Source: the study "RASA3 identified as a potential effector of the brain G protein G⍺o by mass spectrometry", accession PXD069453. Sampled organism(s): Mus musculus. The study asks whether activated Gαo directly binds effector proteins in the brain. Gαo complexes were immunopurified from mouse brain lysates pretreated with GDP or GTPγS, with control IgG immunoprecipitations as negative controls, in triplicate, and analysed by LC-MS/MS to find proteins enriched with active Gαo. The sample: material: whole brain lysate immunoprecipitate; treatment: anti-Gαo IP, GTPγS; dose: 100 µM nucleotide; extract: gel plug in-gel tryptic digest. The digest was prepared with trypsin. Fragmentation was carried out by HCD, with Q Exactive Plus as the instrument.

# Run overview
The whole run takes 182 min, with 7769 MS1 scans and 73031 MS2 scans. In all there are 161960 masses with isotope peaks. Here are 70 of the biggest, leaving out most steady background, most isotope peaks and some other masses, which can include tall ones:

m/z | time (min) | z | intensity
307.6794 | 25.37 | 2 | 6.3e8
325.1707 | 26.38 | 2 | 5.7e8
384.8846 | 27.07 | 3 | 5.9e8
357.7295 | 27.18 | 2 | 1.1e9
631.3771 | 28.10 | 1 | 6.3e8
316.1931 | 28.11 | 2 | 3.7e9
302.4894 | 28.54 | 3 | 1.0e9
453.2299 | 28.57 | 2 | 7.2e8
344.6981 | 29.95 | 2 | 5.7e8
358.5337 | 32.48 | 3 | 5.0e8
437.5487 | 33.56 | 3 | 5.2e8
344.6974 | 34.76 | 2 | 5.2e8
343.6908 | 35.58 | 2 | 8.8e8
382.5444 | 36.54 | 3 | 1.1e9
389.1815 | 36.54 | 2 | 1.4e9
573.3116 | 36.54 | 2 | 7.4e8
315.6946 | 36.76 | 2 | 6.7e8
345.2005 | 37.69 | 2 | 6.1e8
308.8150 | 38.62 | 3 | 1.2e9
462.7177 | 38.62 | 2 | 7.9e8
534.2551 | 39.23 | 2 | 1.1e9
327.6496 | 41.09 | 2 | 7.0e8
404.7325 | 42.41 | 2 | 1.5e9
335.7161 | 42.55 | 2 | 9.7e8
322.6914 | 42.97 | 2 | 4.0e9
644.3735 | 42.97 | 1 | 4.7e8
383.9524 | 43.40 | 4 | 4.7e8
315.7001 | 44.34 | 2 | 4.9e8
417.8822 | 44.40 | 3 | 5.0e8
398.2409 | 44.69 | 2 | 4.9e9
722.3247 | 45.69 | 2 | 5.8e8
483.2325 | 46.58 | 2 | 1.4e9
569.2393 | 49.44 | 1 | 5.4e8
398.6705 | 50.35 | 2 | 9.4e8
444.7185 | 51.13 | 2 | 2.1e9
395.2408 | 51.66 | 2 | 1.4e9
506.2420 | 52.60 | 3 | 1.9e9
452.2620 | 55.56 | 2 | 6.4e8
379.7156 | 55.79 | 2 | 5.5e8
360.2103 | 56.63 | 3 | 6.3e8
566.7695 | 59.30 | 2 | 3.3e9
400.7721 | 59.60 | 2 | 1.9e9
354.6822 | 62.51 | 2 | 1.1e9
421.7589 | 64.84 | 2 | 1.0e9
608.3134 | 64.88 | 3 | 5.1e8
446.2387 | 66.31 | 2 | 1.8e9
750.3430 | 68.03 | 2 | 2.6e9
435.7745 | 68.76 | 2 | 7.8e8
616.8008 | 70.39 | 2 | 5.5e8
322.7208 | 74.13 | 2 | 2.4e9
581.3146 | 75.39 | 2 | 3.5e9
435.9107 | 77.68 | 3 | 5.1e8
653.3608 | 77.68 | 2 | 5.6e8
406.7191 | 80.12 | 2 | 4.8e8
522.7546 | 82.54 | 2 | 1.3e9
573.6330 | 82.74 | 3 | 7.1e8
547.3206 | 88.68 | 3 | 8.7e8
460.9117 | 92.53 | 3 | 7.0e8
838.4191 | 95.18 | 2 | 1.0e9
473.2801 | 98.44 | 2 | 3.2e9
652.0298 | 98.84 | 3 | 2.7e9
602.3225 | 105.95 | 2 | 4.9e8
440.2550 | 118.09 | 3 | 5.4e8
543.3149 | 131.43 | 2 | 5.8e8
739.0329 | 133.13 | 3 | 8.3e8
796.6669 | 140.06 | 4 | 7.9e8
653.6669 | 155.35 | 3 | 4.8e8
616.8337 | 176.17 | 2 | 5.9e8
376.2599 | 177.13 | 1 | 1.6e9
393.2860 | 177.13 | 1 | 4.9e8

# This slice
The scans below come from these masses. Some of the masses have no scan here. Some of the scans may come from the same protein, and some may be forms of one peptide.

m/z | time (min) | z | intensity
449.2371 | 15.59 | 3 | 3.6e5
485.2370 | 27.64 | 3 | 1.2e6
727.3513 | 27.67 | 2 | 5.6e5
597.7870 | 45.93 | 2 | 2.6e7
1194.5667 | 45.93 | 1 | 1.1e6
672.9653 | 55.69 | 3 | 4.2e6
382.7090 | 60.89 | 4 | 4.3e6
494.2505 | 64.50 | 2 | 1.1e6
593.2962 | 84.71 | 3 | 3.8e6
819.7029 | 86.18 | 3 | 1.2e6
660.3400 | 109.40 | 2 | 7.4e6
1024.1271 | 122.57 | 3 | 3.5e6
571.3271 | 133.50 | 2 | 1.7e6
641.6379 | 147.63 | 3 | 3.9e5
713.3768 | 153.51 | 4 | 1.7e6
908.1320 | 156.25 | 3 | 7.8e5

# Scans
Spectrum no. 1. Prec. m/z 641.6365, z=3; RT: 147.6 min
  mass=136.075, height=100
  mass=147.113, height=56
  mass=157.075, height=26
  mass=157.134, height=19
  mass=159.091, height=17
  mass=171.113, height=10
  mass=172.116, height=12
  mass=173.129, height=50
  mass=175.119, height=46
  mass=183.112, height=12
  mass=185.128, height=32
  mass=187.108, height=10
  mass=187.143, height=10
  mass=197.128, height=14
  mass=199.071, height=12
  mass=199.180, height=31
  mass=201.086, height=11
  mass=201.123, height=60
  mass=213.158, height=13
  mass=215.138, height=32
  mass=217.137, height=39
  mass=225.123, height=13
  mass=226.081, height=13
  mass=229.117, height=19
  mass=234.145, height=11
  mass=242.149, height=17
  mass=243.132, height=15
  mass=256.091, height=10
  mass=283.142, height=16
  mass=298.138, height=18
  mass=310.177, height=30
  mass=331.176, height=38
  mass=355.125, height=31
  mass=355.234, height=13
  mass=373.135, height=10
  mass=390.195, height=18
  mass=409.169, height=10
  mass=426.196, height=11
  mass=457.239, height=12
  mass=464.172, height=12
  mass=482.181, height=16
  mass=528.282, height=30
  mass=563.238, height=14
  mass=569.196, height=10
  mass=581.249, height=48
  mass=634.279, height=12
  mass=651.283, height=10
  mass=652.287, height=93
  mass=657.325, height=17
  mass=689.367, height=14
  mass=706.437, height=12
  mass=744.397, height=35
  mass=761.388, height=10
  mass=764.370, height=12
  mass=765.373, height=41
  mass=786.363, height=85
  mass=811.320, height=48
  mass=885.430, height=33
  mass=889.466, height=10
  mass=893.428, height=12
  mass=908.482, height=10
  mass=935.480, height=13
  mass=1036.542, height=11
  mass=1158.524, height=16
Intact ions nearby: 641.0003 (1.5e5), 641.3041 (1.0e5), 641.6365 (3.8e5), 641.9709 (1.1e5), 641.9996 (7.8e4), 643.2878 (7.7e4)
Interpretation: [+42.0106]-NHGMVALGDTVEEAFYK
Est. probability: 90%
Alternatives: none
Annotated peaks: Imm-Y = 136.075, b6 = 652.287, y6 = 786.363, y1 = 147.113, b5 = 581.249, b7 = 765.373, y7 = 885.430, y2 = 310.177, y4 = 528.282, y5 = 657.325, ALG internal = 242.149, b4 = 482.181, y10 = 1158.524, b5-18 = 563.238, b6-18 = 634.279, y3 = 457.239, b4-18 = 464.172

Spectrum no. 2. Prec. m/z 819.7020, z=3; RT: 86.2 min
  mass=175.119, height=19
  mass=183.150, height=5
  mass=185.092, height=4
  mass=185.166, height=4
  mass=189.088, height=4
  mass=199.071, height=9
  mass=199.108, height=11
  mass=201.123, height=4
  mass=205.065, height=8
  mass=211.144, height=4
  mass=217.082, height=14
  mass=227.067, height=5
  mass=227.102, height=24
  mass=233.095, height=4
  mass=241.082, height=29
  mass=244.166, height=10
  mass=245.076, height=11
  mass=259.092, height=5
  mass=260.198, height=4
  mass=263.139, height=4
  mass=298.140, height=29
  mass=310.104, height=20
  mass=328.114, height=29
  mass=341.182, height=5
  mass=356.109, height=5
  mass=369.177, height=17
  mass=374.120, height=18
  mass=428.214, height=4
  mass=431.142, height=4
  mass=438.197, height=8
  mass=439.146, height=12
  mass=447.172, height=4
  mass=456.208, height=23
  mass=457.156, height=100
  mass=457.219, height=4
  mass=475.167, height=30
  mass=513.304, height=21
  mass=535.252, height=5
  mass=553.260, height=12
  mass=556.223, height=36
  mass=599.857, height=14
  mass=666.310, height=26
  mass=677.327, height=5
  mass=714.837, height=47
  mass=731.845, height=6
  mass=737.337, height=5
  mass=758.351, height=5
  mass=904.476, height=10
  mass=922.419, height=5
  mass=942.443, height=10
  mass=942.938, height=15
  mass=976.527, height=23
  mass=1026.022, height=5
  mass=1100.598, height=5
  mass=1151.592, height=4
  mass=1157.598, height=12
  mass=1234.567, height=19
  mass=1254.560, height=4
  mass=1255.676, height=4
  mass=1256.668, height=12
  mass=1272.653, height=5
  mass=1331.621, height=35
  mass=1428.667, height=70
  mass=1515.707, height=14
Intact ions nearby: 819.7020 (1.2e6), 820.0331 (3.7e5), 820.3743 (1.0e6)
Interpretation: [+42.0106]-SEDTVPEAASPPPSQGQHYFDR
Est. probability: 99%
Alternatives: none
Annotated peaks: b4-18 = 457.156, y12 = 1428.667, y12^2 = 714.837, b5-18 = 556.223, y11 = 1331.621, b4 = 475.167, PEA internal = 298.140, b2-18 = 241.082, y11^2 = 666.310, PE internal = 227.102, PEAAS internal = 456.208, y10 = 1234.567, y1 = 175.119, b3 = 374.120, PEAA internal = 369.177, y17^2 13C = 942.938, y13 = 1515.707, DT internal = 217.082, PEAASP internal = 553.260, ED internal = 245.076, PE-28 internal = 199.108, y17^2 = 942.443, DT-18 internal = 199.071, y13^2 = 758.351, y5 = 737.337, ED-18 internal = 227.067, b2 = 259.092, b3-18 = 356.109, y7 = 922.419, SP internal = 185.092, a4 = 447.172, TV internal = 201.123, DT-28 internal = 189.088

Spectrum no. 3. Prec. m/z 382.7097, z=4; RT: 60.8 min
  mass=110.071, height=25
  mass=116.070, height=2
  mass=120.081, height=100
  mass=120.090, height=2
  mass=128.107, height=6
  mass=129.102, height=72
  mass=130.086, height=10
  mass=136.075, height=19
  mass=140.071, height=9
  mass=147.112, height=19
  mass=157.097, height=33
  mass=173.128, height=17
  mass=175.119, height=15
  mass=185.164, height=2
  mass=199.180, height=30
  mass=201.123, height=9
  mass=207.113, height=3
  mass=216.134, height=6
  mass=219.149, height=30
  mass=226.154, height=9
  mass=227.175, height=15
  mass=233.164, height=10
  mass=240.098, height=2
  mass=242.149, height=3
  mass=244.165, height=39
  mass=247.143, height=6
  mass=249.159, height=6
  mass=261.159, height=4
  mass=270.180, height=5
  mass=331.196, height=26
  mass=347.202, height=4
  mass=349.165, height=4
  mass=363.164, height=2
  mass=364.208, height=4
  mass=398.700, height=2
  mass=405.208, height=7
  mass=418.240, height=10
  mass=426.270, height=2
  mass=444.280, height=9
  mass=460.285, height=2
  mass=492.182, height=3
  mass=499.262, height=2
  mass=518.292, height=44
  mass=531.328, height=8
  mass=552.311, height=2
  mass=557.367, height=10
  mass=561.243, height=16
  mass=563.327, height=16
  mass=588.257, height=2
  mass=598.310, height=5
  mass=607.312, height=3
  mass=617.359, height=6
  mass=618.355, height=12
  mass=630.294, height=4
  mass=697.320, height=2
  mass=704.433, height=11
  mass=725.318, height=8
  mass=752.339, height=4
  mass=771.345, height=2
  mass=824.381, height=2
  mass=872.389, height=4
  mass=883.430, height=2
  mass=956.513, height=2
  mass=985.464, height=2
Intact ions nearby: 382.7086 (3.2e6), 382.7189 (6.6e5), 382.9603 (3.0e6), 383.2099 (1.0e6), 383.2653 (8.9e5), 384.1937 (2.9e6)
Interpretation: VSKEQDHFLISPK
Est. probability: 99%
Alternatives: none
Annotated peaks: Imm-F = 120.081, y1-18 = 129.102, y2 = 244.165, y3-18^2 = 157.097, LI-28 internal = 199.180, y3 = 331.196, Imm-H = 110.071, y1 = 147.112, IS-28 internal = 173.128, LI internal = 227.175, y6 = 704.433, y1-17 = 130.086, y5 = 557.367, FL-28 internal = 233.164, y2-18 = 226.154, IS internal = 201.123, y4 = 444.280, y10^3 = 405.208, SK internal = 216.134, y5-18^2 = 270.180, y10-18^2 = 598.310, FL internal = 261.159, y10^2 = 607.312, y8 = 956.513, b7 = 824.381, y4-18 = 426.270

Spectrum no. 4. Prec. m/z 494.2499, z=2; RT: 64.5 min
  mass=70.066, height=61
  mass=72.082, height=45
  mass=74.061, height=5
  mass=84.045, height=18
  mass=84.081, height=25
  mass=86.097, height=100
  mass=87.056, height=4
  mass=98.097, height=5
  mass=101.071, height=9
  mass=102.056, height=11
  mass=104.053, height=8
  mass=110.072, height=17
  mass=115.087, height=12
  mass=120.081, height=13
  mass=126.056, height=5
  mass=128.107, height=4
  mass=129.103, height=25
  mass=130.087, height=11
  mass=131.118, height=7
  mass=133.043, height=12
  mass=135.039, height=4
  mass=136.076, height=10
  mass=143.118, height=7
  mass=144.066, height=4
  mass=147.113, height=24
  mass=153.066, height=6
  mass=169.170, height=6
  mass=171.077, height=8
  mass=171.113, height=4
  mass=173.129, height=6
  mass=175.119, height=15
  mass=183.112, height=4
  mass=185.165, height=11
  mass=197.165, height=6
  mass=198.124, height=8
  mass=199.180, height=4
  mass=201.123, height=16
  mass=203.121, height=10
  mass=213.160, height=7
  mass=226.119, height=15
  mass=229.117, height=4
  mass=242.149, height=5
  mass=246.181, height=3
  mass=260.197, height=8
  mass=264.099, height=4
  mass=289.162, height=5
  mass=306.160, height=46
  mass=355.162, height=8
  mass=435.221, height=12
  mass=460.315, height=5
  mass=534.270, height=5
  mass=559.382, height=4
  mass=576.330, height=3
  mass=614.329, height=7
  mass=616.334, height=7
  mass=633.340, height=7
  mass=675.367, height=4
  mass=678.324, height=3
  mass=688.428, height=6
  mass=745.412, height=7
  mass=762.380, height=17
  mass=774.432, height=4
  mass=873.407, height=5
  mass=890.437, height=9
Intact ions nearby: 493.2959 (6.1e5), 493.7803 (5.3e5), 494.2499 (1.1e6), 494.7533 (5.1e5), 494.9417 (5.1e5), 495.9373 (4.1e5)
Interpretation: PQEVLDMR
Est. probability: 99%
Alternatives: none
Annotated peaks: Imm-L/I = 86.097, Imm-P = 70.066, y2 = 306.160, Imm-V = 72.082, Imm-E-18 = 84.045, y6 = 762.380, EV-28 internal = 201.123, y1 = 175.119, b2 = 226.119, VL-28 internal = 185.165, Imm-E = 102.056, Imm-Q = 101.071, y7 = 890.437, Imm-M = 104.053, a2 = 198.124, b3 = 355.162, VL internal = 213.160, y5 = 633.340, y4 = 534.270, y7-17 = 873.407, EV internal = 229.117

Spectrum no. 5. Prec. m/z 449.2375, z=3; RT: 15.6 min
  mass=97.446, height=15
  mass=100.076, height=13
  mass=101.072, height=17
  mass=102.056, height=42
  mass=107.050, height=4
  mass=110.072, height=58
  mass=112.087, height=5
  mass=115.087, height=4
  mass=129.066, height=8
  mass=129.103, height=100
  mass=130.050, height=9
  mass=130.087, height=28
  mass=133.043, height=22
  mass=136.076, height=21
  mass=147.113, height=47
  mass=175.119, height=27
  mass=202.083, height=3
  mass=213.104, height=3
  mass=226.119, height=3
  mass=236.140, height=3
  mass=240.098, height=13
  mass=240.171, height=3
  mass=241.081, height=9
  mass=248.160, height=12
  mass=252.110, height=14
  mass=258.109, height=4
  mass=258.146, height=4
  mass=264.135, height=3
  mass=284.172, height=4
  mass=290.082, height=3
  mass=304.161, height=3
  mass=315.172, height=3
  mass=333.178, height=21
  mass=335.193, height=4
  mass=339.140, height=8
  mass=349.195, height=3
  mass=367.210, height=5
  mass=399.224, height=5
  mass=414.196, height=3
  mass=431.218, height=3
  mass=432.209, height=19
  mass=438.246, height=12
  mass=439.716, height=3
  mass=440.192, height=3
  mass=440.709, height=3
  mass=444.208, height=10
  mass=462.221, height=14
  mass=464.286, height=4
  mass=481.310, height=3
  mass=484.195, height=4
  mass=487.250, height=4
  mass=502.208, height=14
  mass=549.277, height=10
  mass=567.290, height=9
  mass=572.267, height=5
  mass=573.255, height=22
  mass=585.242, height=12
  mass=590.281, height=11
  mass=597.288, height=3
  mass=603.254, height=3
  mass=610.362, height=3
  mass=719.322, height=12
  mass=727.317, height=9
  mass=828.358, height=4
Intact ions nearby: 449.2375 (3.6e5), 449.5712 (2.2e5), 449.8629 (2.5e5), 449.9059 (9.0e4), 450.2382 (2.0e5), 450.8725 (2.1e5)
Interpretation: KKLEQEQEGEK
Est. probability: 99%
Alternatives: none
Annotated peaks: b2^2 = 129.103, y1 = 147.113, Imm-E = 102.056, y1-17 = 130.087, y5-17 = 573.255, y3 = 333.178, Imm-Q = 101.072, y4 = 462.221, y6 = 719.322, y5 = 590.281, y4-18 = 444.208, y5-18 = 572.267, y2-18 = 258.146, b5-17 = 610.362, b4-18 = 481.310, b2-17 = 240.171

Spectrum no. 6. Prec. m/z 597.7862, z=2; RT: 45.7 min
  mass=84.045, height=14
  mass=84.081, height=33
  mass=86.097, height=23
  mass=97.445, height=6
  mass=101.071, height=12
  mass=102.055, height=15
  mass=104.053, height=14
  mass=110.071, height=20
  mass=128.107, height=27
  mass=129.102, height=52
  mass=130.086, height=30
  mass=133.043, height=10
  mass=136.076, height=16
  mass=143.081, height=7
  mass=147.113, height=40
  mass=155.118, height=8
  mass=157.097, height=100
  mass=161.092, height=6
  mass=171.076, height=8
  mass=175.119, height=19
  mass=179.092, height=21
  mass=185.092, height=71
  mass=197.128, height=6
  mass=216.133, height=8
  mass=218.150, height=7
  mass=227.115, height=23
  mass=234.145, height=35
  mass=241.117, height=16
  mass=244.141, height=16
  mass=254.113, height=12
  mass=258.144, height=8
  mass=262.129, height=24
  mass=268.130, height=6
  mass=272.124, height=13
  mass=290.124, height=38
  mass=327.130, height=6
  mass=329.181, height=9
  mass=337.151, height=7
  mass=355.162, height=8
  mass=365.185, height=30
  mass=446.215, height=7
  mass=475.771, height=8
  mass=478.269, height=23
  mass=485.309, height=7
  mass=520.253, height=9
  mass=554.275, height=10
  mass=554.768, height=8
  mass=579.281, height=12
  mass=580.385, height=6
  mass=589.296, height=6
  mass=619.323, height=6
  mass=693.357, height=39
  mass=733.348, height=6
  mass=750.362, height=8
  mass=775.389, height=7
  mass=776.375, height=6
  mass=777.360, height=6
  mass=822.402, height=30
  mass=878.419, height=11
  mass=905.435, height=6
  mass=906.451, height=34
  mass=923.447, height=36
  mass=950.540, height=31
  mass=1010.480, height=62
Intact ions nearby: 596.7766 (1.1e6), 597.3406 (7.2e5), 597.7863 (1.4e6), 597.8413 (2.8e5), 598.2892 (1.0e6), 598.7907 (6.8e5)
Interpretation: SPSTESQLMSK
Est. probability: 99%
Alternatives: none
Annotated peaks: a2 = 157.097, b2 = 185.092, y9 = 1010.480, y1-18 = 129.102, y1 = 147.113, y6 = 693.357, y8 = 923.447, y2 = 234.145, Imm-K-17 = 84.081, y1-17 = 130.086, y7 = 822.402, y3 = 365.185, Imm-L/I = 86.097, y4 = 478.269, Imm-E = 102.055, Imm-E-18 = 84.045, Imm-M = 104.053, b3 = 272.124, Imm-Q = 101.071, b3-18 = 254.113, y10^2 = 554.275, SQL internal = 329.181, b4-18 = 355.162, y2-18 = 216.133, y5-17 = 589.296, y8-18 = 905.435

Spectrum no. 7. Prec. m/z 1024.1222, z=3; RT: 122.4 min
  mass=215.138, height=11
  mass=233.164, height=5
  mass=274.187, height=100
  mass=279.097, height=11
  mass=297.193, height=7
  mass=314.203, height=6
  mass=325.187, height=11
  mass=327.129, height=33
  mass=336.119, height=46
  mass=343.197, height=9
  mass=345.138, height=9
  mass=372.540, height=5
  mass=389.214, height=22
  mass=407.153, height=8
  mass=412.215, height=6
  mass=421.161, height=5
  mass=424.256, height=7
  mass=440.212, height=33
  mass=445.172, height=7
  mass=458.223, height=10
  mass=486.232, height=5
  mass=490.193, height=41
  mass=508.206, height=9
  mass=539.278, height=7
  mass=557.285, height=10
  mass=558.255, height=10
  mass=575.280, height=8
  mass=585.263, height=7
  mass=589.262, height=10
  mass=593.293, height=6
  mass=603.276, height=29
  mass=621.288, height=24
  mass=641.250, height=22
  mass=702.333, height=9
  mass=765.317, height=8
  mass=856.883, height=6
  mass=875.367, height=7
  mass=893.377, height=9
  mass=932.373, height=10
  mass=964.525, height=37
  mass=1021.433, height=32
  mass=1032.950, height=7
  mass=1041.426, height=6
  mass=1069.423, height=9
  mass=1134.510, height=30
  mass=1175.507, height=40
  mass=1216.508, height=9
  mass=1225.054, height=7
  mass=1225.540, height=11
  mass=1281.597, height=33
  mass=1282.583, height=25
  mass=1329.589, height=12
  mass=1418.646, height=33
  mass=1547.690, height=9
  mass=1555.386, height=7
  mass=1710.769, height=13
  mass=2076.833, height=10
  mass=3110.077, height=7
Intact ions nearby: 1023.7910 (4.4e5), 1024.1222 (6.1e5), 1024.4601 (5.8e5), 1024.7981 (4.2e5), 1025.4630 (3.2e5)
Interpretation: YDGATIVPGDQGADYQHFIQQC[+57.0215]TDDVR via the M+1 peak
Est. probability: 65%
Alternatives: YDGATIVPGDQGADYQ[+0.9840]HFIQQC[+57.0215]TDDVR (confidence 25%)
Annotated peaks, assuming the first: y2 = 274.187, b3 = 336.119, b5-18 = 490.193, y20^2 = 1175.507, y11 = 1418.646, y10 = 1281.597, y8 = 1021.433, y9 = 1134.510, b6-18 = 603.276, b6 = 621.288, y3 = 389.214, TI internal = 215.138, b2 = 279.097, DGAT internal = 345.138, y7 = 893.377, b5 = 508.206, GATI internal = 343.197, b4 = 407.153, y6 = 765.317, y21^2 = 1225.054, y7-18 = 875.367, a6 = 593.293, y4-18 = 486.232

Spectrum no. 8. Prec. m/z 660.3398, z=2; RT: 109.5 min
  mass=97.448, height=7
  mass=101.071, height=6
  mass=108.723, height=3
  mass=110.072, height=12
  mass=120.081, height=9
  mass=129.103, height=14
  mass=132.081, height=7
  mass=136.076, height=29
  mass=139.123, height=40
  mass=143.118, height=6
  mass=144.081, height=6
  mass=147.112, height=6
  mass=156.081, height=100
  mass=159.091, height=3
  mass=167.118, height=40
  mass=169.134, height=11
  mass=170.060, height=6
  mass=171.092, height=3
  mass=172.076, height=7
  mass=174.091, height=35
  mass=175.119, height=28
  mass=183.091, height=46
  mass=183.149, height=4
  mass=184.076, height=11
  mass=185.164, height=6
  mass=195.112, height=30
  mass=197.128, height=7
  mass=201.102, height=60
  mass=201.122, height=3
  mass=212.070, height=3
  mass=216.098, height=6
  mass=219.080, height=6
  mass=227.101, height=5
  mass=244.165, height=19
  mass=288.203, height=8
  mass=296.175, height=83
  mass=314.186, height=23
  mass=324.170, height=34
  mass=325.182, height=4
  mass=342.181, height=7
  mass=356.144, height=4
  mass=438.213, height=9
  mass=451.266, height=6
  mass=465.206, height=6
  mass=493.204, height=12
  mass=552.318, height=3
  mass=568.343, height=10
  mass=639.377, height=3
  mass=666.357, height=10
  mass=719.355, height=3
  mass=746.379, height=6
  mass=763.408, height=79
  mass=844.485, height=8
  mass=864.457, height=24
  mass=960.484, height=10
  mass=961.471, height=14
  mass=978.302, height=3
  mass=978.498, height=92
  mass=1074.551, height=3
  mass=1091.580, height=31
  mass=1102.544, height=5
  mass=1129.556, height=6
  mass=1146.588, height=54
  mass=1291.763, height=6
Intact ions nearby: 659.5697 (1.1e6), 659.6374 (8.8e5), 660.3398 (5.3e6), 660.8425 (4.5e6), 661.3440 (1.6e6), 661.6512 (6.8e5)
Interpretation: [+42.0106]-WLNTPNTYLR
Est. probability: 80%
Alternatives: none
Annotated peaks: y8 = 978.498, y6 = 763.408, a1 = 201.102, b2-18 = 324.170, y9 = 1091.580, Imm-Y = 136.076, y1 = 175.119, y7 = 864.457, a2 = 314.186, y8-17 = 961.471, y5 = 666.357, y8-18 = 960.484, b3-18 = 438.213, y2 = 288.203, b2 = 342.181, y3 = 451.266, NT internal = 216.098, y6-17 = 746.379, y4 = 552.318, y9-17 = 1074.551, Imm-W = 159.091

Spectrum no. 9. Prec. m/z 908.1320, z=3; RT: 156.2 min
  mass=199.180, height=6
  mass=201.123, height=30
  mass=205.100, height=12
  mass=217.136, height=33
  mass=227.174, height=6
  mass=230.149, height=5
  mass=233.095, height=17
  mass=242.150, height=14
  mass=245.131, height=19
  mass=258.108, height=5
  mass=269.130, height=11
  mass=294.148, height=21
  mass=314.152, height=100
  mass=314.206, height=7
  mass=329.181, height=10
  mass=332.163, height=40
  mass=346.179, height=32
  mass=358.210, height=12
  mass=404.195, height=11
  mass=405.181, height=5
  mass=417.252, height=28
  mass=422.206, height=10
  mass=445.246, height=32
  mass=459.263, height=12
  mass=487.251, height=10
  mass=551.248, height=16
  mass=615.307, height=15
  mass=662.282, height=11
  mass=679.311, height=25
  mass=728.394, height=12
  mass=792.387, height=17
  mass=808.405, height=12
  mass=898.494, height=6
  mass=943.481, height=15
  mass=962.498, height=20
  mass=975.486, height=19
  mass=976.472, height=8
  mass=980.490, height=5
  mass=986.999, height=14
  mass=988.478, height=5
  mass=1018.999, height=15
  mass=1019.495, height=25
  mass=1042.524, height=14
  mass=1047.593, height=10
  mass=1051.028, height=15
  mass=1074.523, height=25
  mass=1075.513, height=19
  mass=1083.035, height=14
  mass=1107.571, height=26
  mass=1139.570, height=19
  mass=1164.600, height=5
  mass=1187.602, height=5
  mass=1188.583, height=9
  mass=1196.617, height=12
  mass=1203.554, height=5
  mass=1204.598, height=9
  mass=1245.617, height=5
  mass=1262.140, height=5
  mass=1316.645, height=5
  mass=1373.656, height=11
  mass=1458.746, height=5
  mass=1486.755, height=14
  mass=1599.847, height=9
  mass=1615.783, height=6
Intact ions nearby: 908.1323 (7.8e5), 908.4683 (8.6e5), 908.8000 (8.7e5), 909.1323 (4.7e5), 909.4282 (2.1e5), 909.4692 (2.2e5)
Interpretation: VTMILQSPSFREELEGLIQEQM[+15.9949]K
Est. probability: 99%
Alternatives: none
Annotated peaks: b3-18 = 314.152, b3 = 332.163, MI-28 internal = 217.136, TMI internal = 346.179, b4 = 445.246, b2 = 201.123, a4 = 417.252, y19-64^2 = 1107.571, y5 = 679.311, y9-17 = 1074.523, y17^2 13C = 1019.495, y2 = 294.148, y8 = 962.498, y19^2 = 1139.570, MI internal = 245.131, y16^2 = 975.486, y6 = 792.387, TM internal = 233.095, y4 = 551.248, y5-64 = 615.307, y16-64^2 = 943.481, y18-64^2 = 1051.028, y17^2 = 1018.999, y17-64^2 = 986.999, y18^2 = 1083.035, LQ internal = 242.150, TMIL internal = 459.263, y6-64 = 728.394, y3-64 = 358.210, TM-28 internal = 205.100, y5-17 = 662.282, y3-18 = 404.195, y3 = 422.206, y4-64 = 487.251, LQS internal = 329.181, IL-28 internal = 199.180, IL internal = 227.174, y8-64 = 898.494, y2-64 = 230.149, y10-17 = 1187.602, y11-17 = 1316.645, y3-17 = 405.181, QE internal = 258.108

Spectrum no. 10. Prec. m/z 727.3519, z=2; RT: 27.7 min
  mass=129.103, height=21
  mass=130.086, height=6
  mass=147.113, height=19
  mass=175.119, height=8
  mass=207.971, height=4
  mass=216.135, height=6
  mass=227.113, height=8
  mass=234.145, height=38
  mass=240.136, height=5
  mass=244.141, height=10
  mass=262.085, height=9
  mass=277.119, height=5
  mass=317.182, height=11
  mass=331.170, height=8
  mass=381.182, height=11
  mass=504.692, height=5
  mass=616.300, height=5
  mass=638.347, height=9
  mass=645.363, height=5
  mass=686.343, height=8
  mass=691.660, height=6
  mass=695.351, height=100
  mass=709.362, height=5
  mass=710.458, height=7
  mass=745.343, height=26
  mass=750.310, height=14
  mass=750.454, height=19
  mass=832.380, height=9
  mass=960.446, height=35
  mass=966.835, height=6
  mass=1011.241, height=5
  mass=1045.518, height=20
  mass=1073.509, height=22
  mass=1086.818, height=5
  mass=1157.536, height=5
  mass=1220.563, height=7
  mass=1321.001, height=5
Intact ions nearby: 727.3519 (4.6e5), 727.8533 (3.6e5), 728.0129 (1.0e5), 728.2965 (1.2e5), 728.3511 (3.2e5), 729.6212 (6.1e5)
Interpretation: SRSPSTESQLM[+15.9949]SK
Est. probability: 99%
Alternatives: none
Annotated peaks: precursor-64^2 = 695.351, y2 = 234.145, b9 = 960.446, b7 = 745.343, b10 = 1073.509, y1-18 = 129.103, y1 = 147.113, y3-64 = 317.182, y3 = 381.182, b2 = 244.141, b8 = 832.380, b3 = 331.170, b2-17 = 227.113, b11 = 1220.563, y1-17 = 130.086, y2-18 = 216.135, b6 = 616.300, y6 = 709.362

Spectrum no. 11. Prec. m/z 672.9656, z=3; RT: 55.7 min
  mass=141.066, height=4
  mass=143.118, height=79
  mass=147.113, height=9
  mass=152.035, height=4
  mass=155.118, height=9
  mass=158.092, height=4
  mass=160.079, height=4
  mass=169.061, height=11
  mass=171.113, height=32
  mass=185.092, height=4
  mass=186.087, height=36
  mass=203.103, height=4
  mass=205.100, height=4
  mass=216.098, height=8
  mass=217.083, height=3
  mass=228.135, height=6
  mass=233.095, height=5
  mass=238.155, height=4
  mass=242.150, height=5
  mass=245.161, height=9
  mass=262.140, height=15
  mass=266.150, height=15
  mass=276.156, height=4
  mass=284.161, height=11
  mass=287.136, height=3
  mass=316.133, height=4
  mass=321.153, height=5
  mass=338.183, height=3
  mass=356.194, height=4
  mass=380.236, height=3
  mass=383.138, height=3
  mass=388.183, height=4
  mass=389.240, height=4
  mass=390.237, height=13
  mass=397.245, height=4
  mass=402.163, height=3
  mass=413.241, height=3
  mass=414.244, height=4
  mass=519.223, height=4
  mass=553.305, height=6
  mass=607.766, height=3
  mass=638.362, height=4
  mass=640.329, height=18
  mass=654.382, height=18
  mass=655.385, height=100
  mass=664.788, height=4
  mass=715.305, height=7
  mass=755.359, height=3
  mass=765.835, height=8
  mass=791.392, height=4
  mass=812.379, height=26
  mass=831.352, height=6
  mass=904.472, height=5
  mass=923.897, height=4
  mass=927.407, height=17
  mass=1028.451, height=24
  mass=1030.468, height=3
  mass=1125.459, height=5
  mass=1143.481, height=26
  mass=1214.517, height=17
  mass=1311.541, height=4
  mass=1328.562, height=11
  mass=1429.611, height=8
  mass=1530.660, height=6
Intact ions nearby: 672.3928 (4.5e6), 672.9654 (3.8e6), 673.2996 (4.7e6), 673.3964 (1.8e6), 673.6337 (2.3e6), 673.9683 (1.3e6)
Interpretation: GLGQMTTNADTDGDSYKDK
Est. probability: 99%
Alternatives: none
Annotated peaks: a2 = 143.118, GQ internal = 186.087, b2 = 171.113, y10 = 1143.481, y7 = 812.379, y9 = 1028.451, y5 = 640.329, y11 = 1214.517, y8 = 927.407, y2 = 262.140, y3 = 390.237, y12 = 1328.562, y1 = 147.113, y14^2 = 765.835, y13 = 1429.611, TN internal = 216.098, y13^2 = 715.305, y14 = 1530.660, y15^2 = 831.352, y4 = 553.305, b3 = 228.135, MT internal = 233.095, y10-18 = 1125.459, b4 = 356.194, y12-17 = 1311.541, GQ-28 internal = 158.092, TT-18 internal = 185.092, y17^2 = 923.897, MT-28 internal = 205.100, y12^2 = 664.788, TTNA internal = 388.183, TT internal = 203.103, TNA internal = 287.136, TNAD internal = 402.163, DT internal = 217.083, y6 = 755.359, b4-18 = 338.183, y11^2 = 607.766

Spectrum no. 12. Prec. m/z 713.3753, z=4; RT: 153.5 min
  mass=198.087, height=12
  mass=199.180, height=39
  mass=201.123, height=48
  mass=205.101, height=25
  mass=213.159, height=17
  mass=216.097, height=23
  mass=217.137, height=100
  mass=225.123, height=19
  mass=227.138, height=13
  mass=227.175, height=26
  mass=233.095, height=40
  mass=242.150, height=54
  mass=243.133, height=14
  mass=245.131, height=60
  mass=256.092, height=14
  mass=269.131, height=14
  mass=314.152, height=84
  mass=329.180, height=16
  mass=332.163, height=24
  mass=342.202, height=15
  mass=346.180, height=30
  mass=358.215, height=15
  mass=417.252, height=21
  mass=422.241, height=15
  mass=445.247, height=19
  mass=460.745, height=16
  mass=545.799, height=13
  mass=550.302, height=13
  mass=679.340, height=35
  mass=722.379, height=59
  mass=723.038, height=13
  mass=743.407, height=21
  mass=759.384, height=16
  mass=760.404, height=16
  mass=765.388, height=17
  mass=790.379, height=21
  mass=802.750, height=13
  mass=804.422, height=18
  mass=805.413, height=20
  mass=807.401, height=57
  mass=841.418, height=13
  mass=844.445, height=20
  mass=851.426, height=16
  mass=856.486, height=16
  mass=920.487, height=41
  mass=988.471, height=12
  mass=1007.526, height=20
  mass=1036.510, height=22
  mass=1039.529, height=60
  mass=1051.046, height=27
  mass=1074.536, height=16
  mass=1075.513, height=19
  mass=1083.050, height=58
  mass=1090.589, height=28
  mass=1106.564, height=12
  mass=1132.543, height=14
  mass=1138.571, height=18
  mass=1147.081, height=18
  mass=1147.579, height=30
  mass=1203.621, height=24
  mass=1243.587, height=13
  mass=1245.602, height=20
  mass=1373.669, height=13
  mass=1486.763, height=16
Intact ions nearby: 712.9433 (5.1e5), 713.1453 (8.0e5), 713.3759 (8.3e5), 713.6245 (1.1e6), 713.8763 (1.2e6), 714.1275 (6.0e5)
Compared with scan 9, this peptide measures about 128.10 Da heavier. The peaks in common include that scan's b2, b3 and b4. Shifted by that mass: scan 9's y2 to 422.241 (y3 here), y3 to 550.302 (y4 here), y4 to 679.340 (y5 here), y5 to 807.401 (y6 here), y6 to 920.487 (y7 here).
Interpretation: VTMILQSPSFREELEGLIQEQM[+15.9949]KK
Est. probability: 99%
Alternatives: none
Annotated peaks: MI-28 internal = 217.137, b3-18 = 314.152, y17^2 = 1039.529, MI internal = 245.131, y18^2 = 1083.050, y6 = 807.401, LQ internal = 242.150, b2 = 201.123, y7 = 920.487, TM internal = 233.095, IL-28 internal = 199.180, y5 = 679.340, y19^2 13C = 1147.579, TMI internal = 346.180, y9 = 1090.589, y18-64^2 = 1051.046, IL internal = 227.175, TM-28 internal = 205.101, b3 = 332.163, y20^2 = 1203.621, QS internal = 216.097, y6-17 = 790.379, a4 = 417.252, y6-64 = 743.407, y17-64^2 = 1007.526, EL-18 internal = 225.123, b4 = 445.247, y19-17^2 = 1138.571, y19^2 = 1147.081, y18-17^2 = 1074.536, LQS internal = 329.180, y7-64 = 856.486, y7^2 = 460.745, y3 = 422.241, MIL internal = 358.215, EL internal = 243.133, y4 = 550.302, y20^3 = 802.750, y9^2 = 545.799, QS-18 internal = 198.087

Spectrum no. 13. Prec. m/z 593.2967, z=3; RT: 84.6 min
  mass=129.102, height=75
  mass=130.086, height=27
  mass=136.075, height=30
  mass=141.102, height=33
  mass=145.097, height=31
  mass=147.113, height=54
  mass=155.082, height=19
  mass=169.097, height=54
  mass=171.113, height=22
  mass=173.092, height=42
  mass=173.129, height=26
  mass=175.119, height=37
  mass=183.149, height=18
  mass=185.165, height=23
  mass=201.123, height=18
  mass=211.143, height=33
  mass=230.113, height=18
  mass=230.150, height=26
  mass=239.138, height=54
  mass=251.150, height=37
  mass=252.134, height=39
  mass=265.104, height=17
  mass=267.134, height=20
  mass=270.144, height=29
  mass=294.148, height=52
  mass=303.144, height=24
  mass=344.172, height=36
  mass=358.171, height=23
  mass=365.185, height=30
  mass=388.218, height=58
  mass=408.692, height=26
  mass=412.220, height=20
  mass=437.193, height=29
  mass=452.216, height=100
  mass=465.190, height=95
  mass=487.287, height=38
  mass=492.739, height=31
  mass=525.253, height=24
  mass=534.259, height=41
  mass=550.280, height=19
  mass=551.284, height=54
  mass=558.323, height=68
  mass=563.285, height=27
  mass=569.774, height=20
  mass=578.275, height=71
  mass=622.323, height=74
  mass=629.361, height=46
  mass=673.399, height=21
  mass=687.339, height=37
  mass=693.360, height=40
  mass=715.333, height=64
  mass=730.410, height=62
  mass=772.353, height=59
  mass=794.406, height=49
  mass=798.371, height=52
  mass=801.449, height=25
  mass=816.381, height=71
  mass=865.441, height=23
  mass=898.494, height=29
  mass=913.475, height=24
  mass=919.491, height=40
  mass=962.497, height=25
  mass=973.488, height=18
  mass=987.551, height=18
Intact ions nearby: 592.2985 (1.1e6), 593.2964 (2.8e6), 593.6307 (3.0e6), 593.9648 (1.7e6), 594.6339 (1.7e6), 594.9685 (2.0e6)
Interpretation: C[+39.9949]AIHLHTPATAAVSAM[+15.9949]K
Est. probability: 70%
Alternatives: none
Annotated peaks: y4 = 452.216, b4 = 465.190, y1-18 = 129.102, y6 = 622.323, b7 = 816.381, b5 = 578.275, y6-64 = 558.323, b6 = 715.333, y8-64 = 730.410, y4-64 = 388.218, y5 = 551.284, y1 = 147.113, PA internal = 169.097, b7-18 = 798.371, y2 = 294.148, y8 = 794.406, y7-64 = 629.361, AT internal = 173.092, y5-17 = 534.259, y7 = 693.360, TPA-18 internal = 252.134, y5-64 = 487.287, a6 = 687.339, IH internal = 251.150, PA-28 internal = 141.102, b9^2 = 492.739, AT-28 internal = 145.097, y3 = 365.185, y10-64 = 898.494, a4 = 437.193, TPA internal = 270.144, y1-17 = 130.086, b7^2 = 408.692, y2-64 = 230.150, y9-64 = 801.449, y10 = 962.497, b6^2 = 358.171, y9 = 865.441, AV internal = 171.113, b11-18^2 = 569.774, PATAA internal = 412.220, AT-18 internal = 155.082, a5 = 550.280

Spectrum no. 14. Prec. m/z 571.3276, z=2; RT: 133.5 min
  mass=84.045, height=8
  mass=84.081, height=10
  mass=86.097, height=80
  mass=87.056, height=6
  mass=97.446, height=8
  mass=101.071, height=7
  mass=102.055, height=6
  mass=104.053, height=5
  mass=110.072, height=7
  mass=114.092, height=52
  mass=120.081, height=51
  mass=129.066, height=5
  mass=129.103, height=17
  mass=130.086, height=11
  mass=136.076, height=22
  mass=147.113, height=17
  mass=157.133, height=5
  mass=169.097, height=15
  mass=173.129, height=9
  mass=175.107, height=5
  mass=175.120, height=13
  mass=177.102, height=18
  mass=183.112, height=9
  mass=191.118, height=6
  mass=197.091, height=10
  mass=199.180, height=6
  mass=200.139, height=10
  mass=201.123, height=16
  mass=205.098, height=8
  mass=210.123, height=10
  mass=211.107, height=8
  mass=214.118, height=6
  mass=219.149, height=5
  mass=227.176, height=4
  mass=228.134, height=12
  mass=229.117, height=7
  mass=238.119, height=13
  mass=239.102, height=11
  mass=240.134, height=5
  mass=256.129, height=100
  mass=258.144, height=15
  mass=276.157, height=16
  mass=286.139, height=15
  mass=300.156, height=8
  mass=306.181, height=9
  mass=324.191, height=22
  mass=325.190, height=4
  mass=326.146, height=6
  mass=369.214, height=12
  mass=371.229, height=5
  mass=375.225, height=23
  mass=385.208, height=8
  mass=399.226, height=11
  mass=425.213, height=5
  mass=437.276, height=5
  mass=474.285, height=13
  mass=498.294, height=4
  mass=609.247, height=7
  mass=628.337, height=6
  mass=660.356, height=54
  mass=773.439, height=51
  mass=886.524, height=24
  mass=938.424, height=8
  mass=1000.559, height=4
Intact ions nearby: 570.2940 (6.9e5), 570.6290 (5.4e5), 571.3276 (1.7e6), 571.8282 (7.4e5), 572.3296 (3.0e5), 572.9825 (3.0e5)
Interpretation: [+42.0106]-VNILGEVVEK
Est. probability: 80%
Alternatives: none
Annotated peaks: b2 = 256.129, Imm-L/I = 86.097, y6 = 660.356, a1 = 114.092, y7 = 773.439, y8 = 886.524, y3 = 375.225, y1 = 147.113, y1-18 = 129.103, EV-28 internal = 201.123, y2 = 276.157, GEV internal = 286.139, y2-18 = 258.144, b2-18 = 238.119, b3 = 369.214, a2 = 228.134, b2-17 = 239.102, y1-17 = 130.086, LGEV internal = 399.226, Imm-K-17 = 84.081, Imm-E-18 = 84.045, GEVV internal = 385.208, EV-18 internal = 211.107, LGE internal = 300.156, EV internal = 229.117, IL-28 internal = 199.180, Imm-E = 102.055, Imm-N = 87.056, IL internal = 227.176, y9 = 1000.559

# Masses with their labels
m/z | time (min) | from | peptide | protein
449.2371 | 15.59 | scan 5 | KKLEQEQEGEK | Add2
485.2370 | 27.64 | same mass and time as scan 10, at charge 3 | SRSPSTESQLM[+15.9949]SK | Add2
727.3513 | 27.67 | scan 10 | SRSPSTESQLM[+15.9949]SK | Add2
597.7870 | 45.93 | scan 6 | SPSTESQLMSK | Add2
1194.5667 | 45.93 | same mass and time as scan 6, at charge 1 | SPSTESQLMSK | Add2
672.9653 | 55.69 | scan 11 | GLGQMTTNADTDGDSYKDK | Add2
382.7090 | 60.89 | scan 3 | VSKEQDHFLISPK | Add2
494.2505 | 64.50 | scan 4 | PQEVLDMR | Add2
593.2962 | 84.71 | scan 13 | C[+39.9949]AIHLHTPATAAVSAM[+15.9949]K (uncertain) | Add2, if the peptide is right
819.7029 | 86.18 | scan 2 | [+42.0106]-SEDTVPEAASPPPSQGQHYFDR | Add2
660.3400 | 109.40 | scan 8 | [+42.0106]-WLNTPNTYLR (uncertain) | Add2, if the peptide is right
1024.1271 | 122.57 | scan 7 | YDGATIVPGDQGADYQHFIQQC[+57.0215]TDDVR via the M+1 peak (uncertain) | Cotl1
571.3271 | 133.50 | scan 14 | [+42.0106]-VNILGEVVEK (uncertain) | Add2, if the peptide is right
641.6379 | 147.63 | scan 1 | [+42.0106]-NHGMVALGDTVEEAFYK | Add2
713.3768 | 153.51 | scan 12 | VTMILQSPSFREELEGLIQEQM[+15.9949]KK | Add2
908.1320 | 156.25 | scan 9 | VTMILQSPSFREELEGLIQEQM[+15.9949]K | Add2

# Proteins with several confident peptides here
- Scans 1, 2, 3, 4, 5, 6, 9, 10, 11 and 12: 10 peptides of Beta-adducin (Add2, Q9QYB8). These scans cover residues 2-23, 54-77, 161-173, 289-305, 492-499, 528-540, 575-585 and 664-682 of its 725 residues. Scans 8, 13 and 14 may belong here too.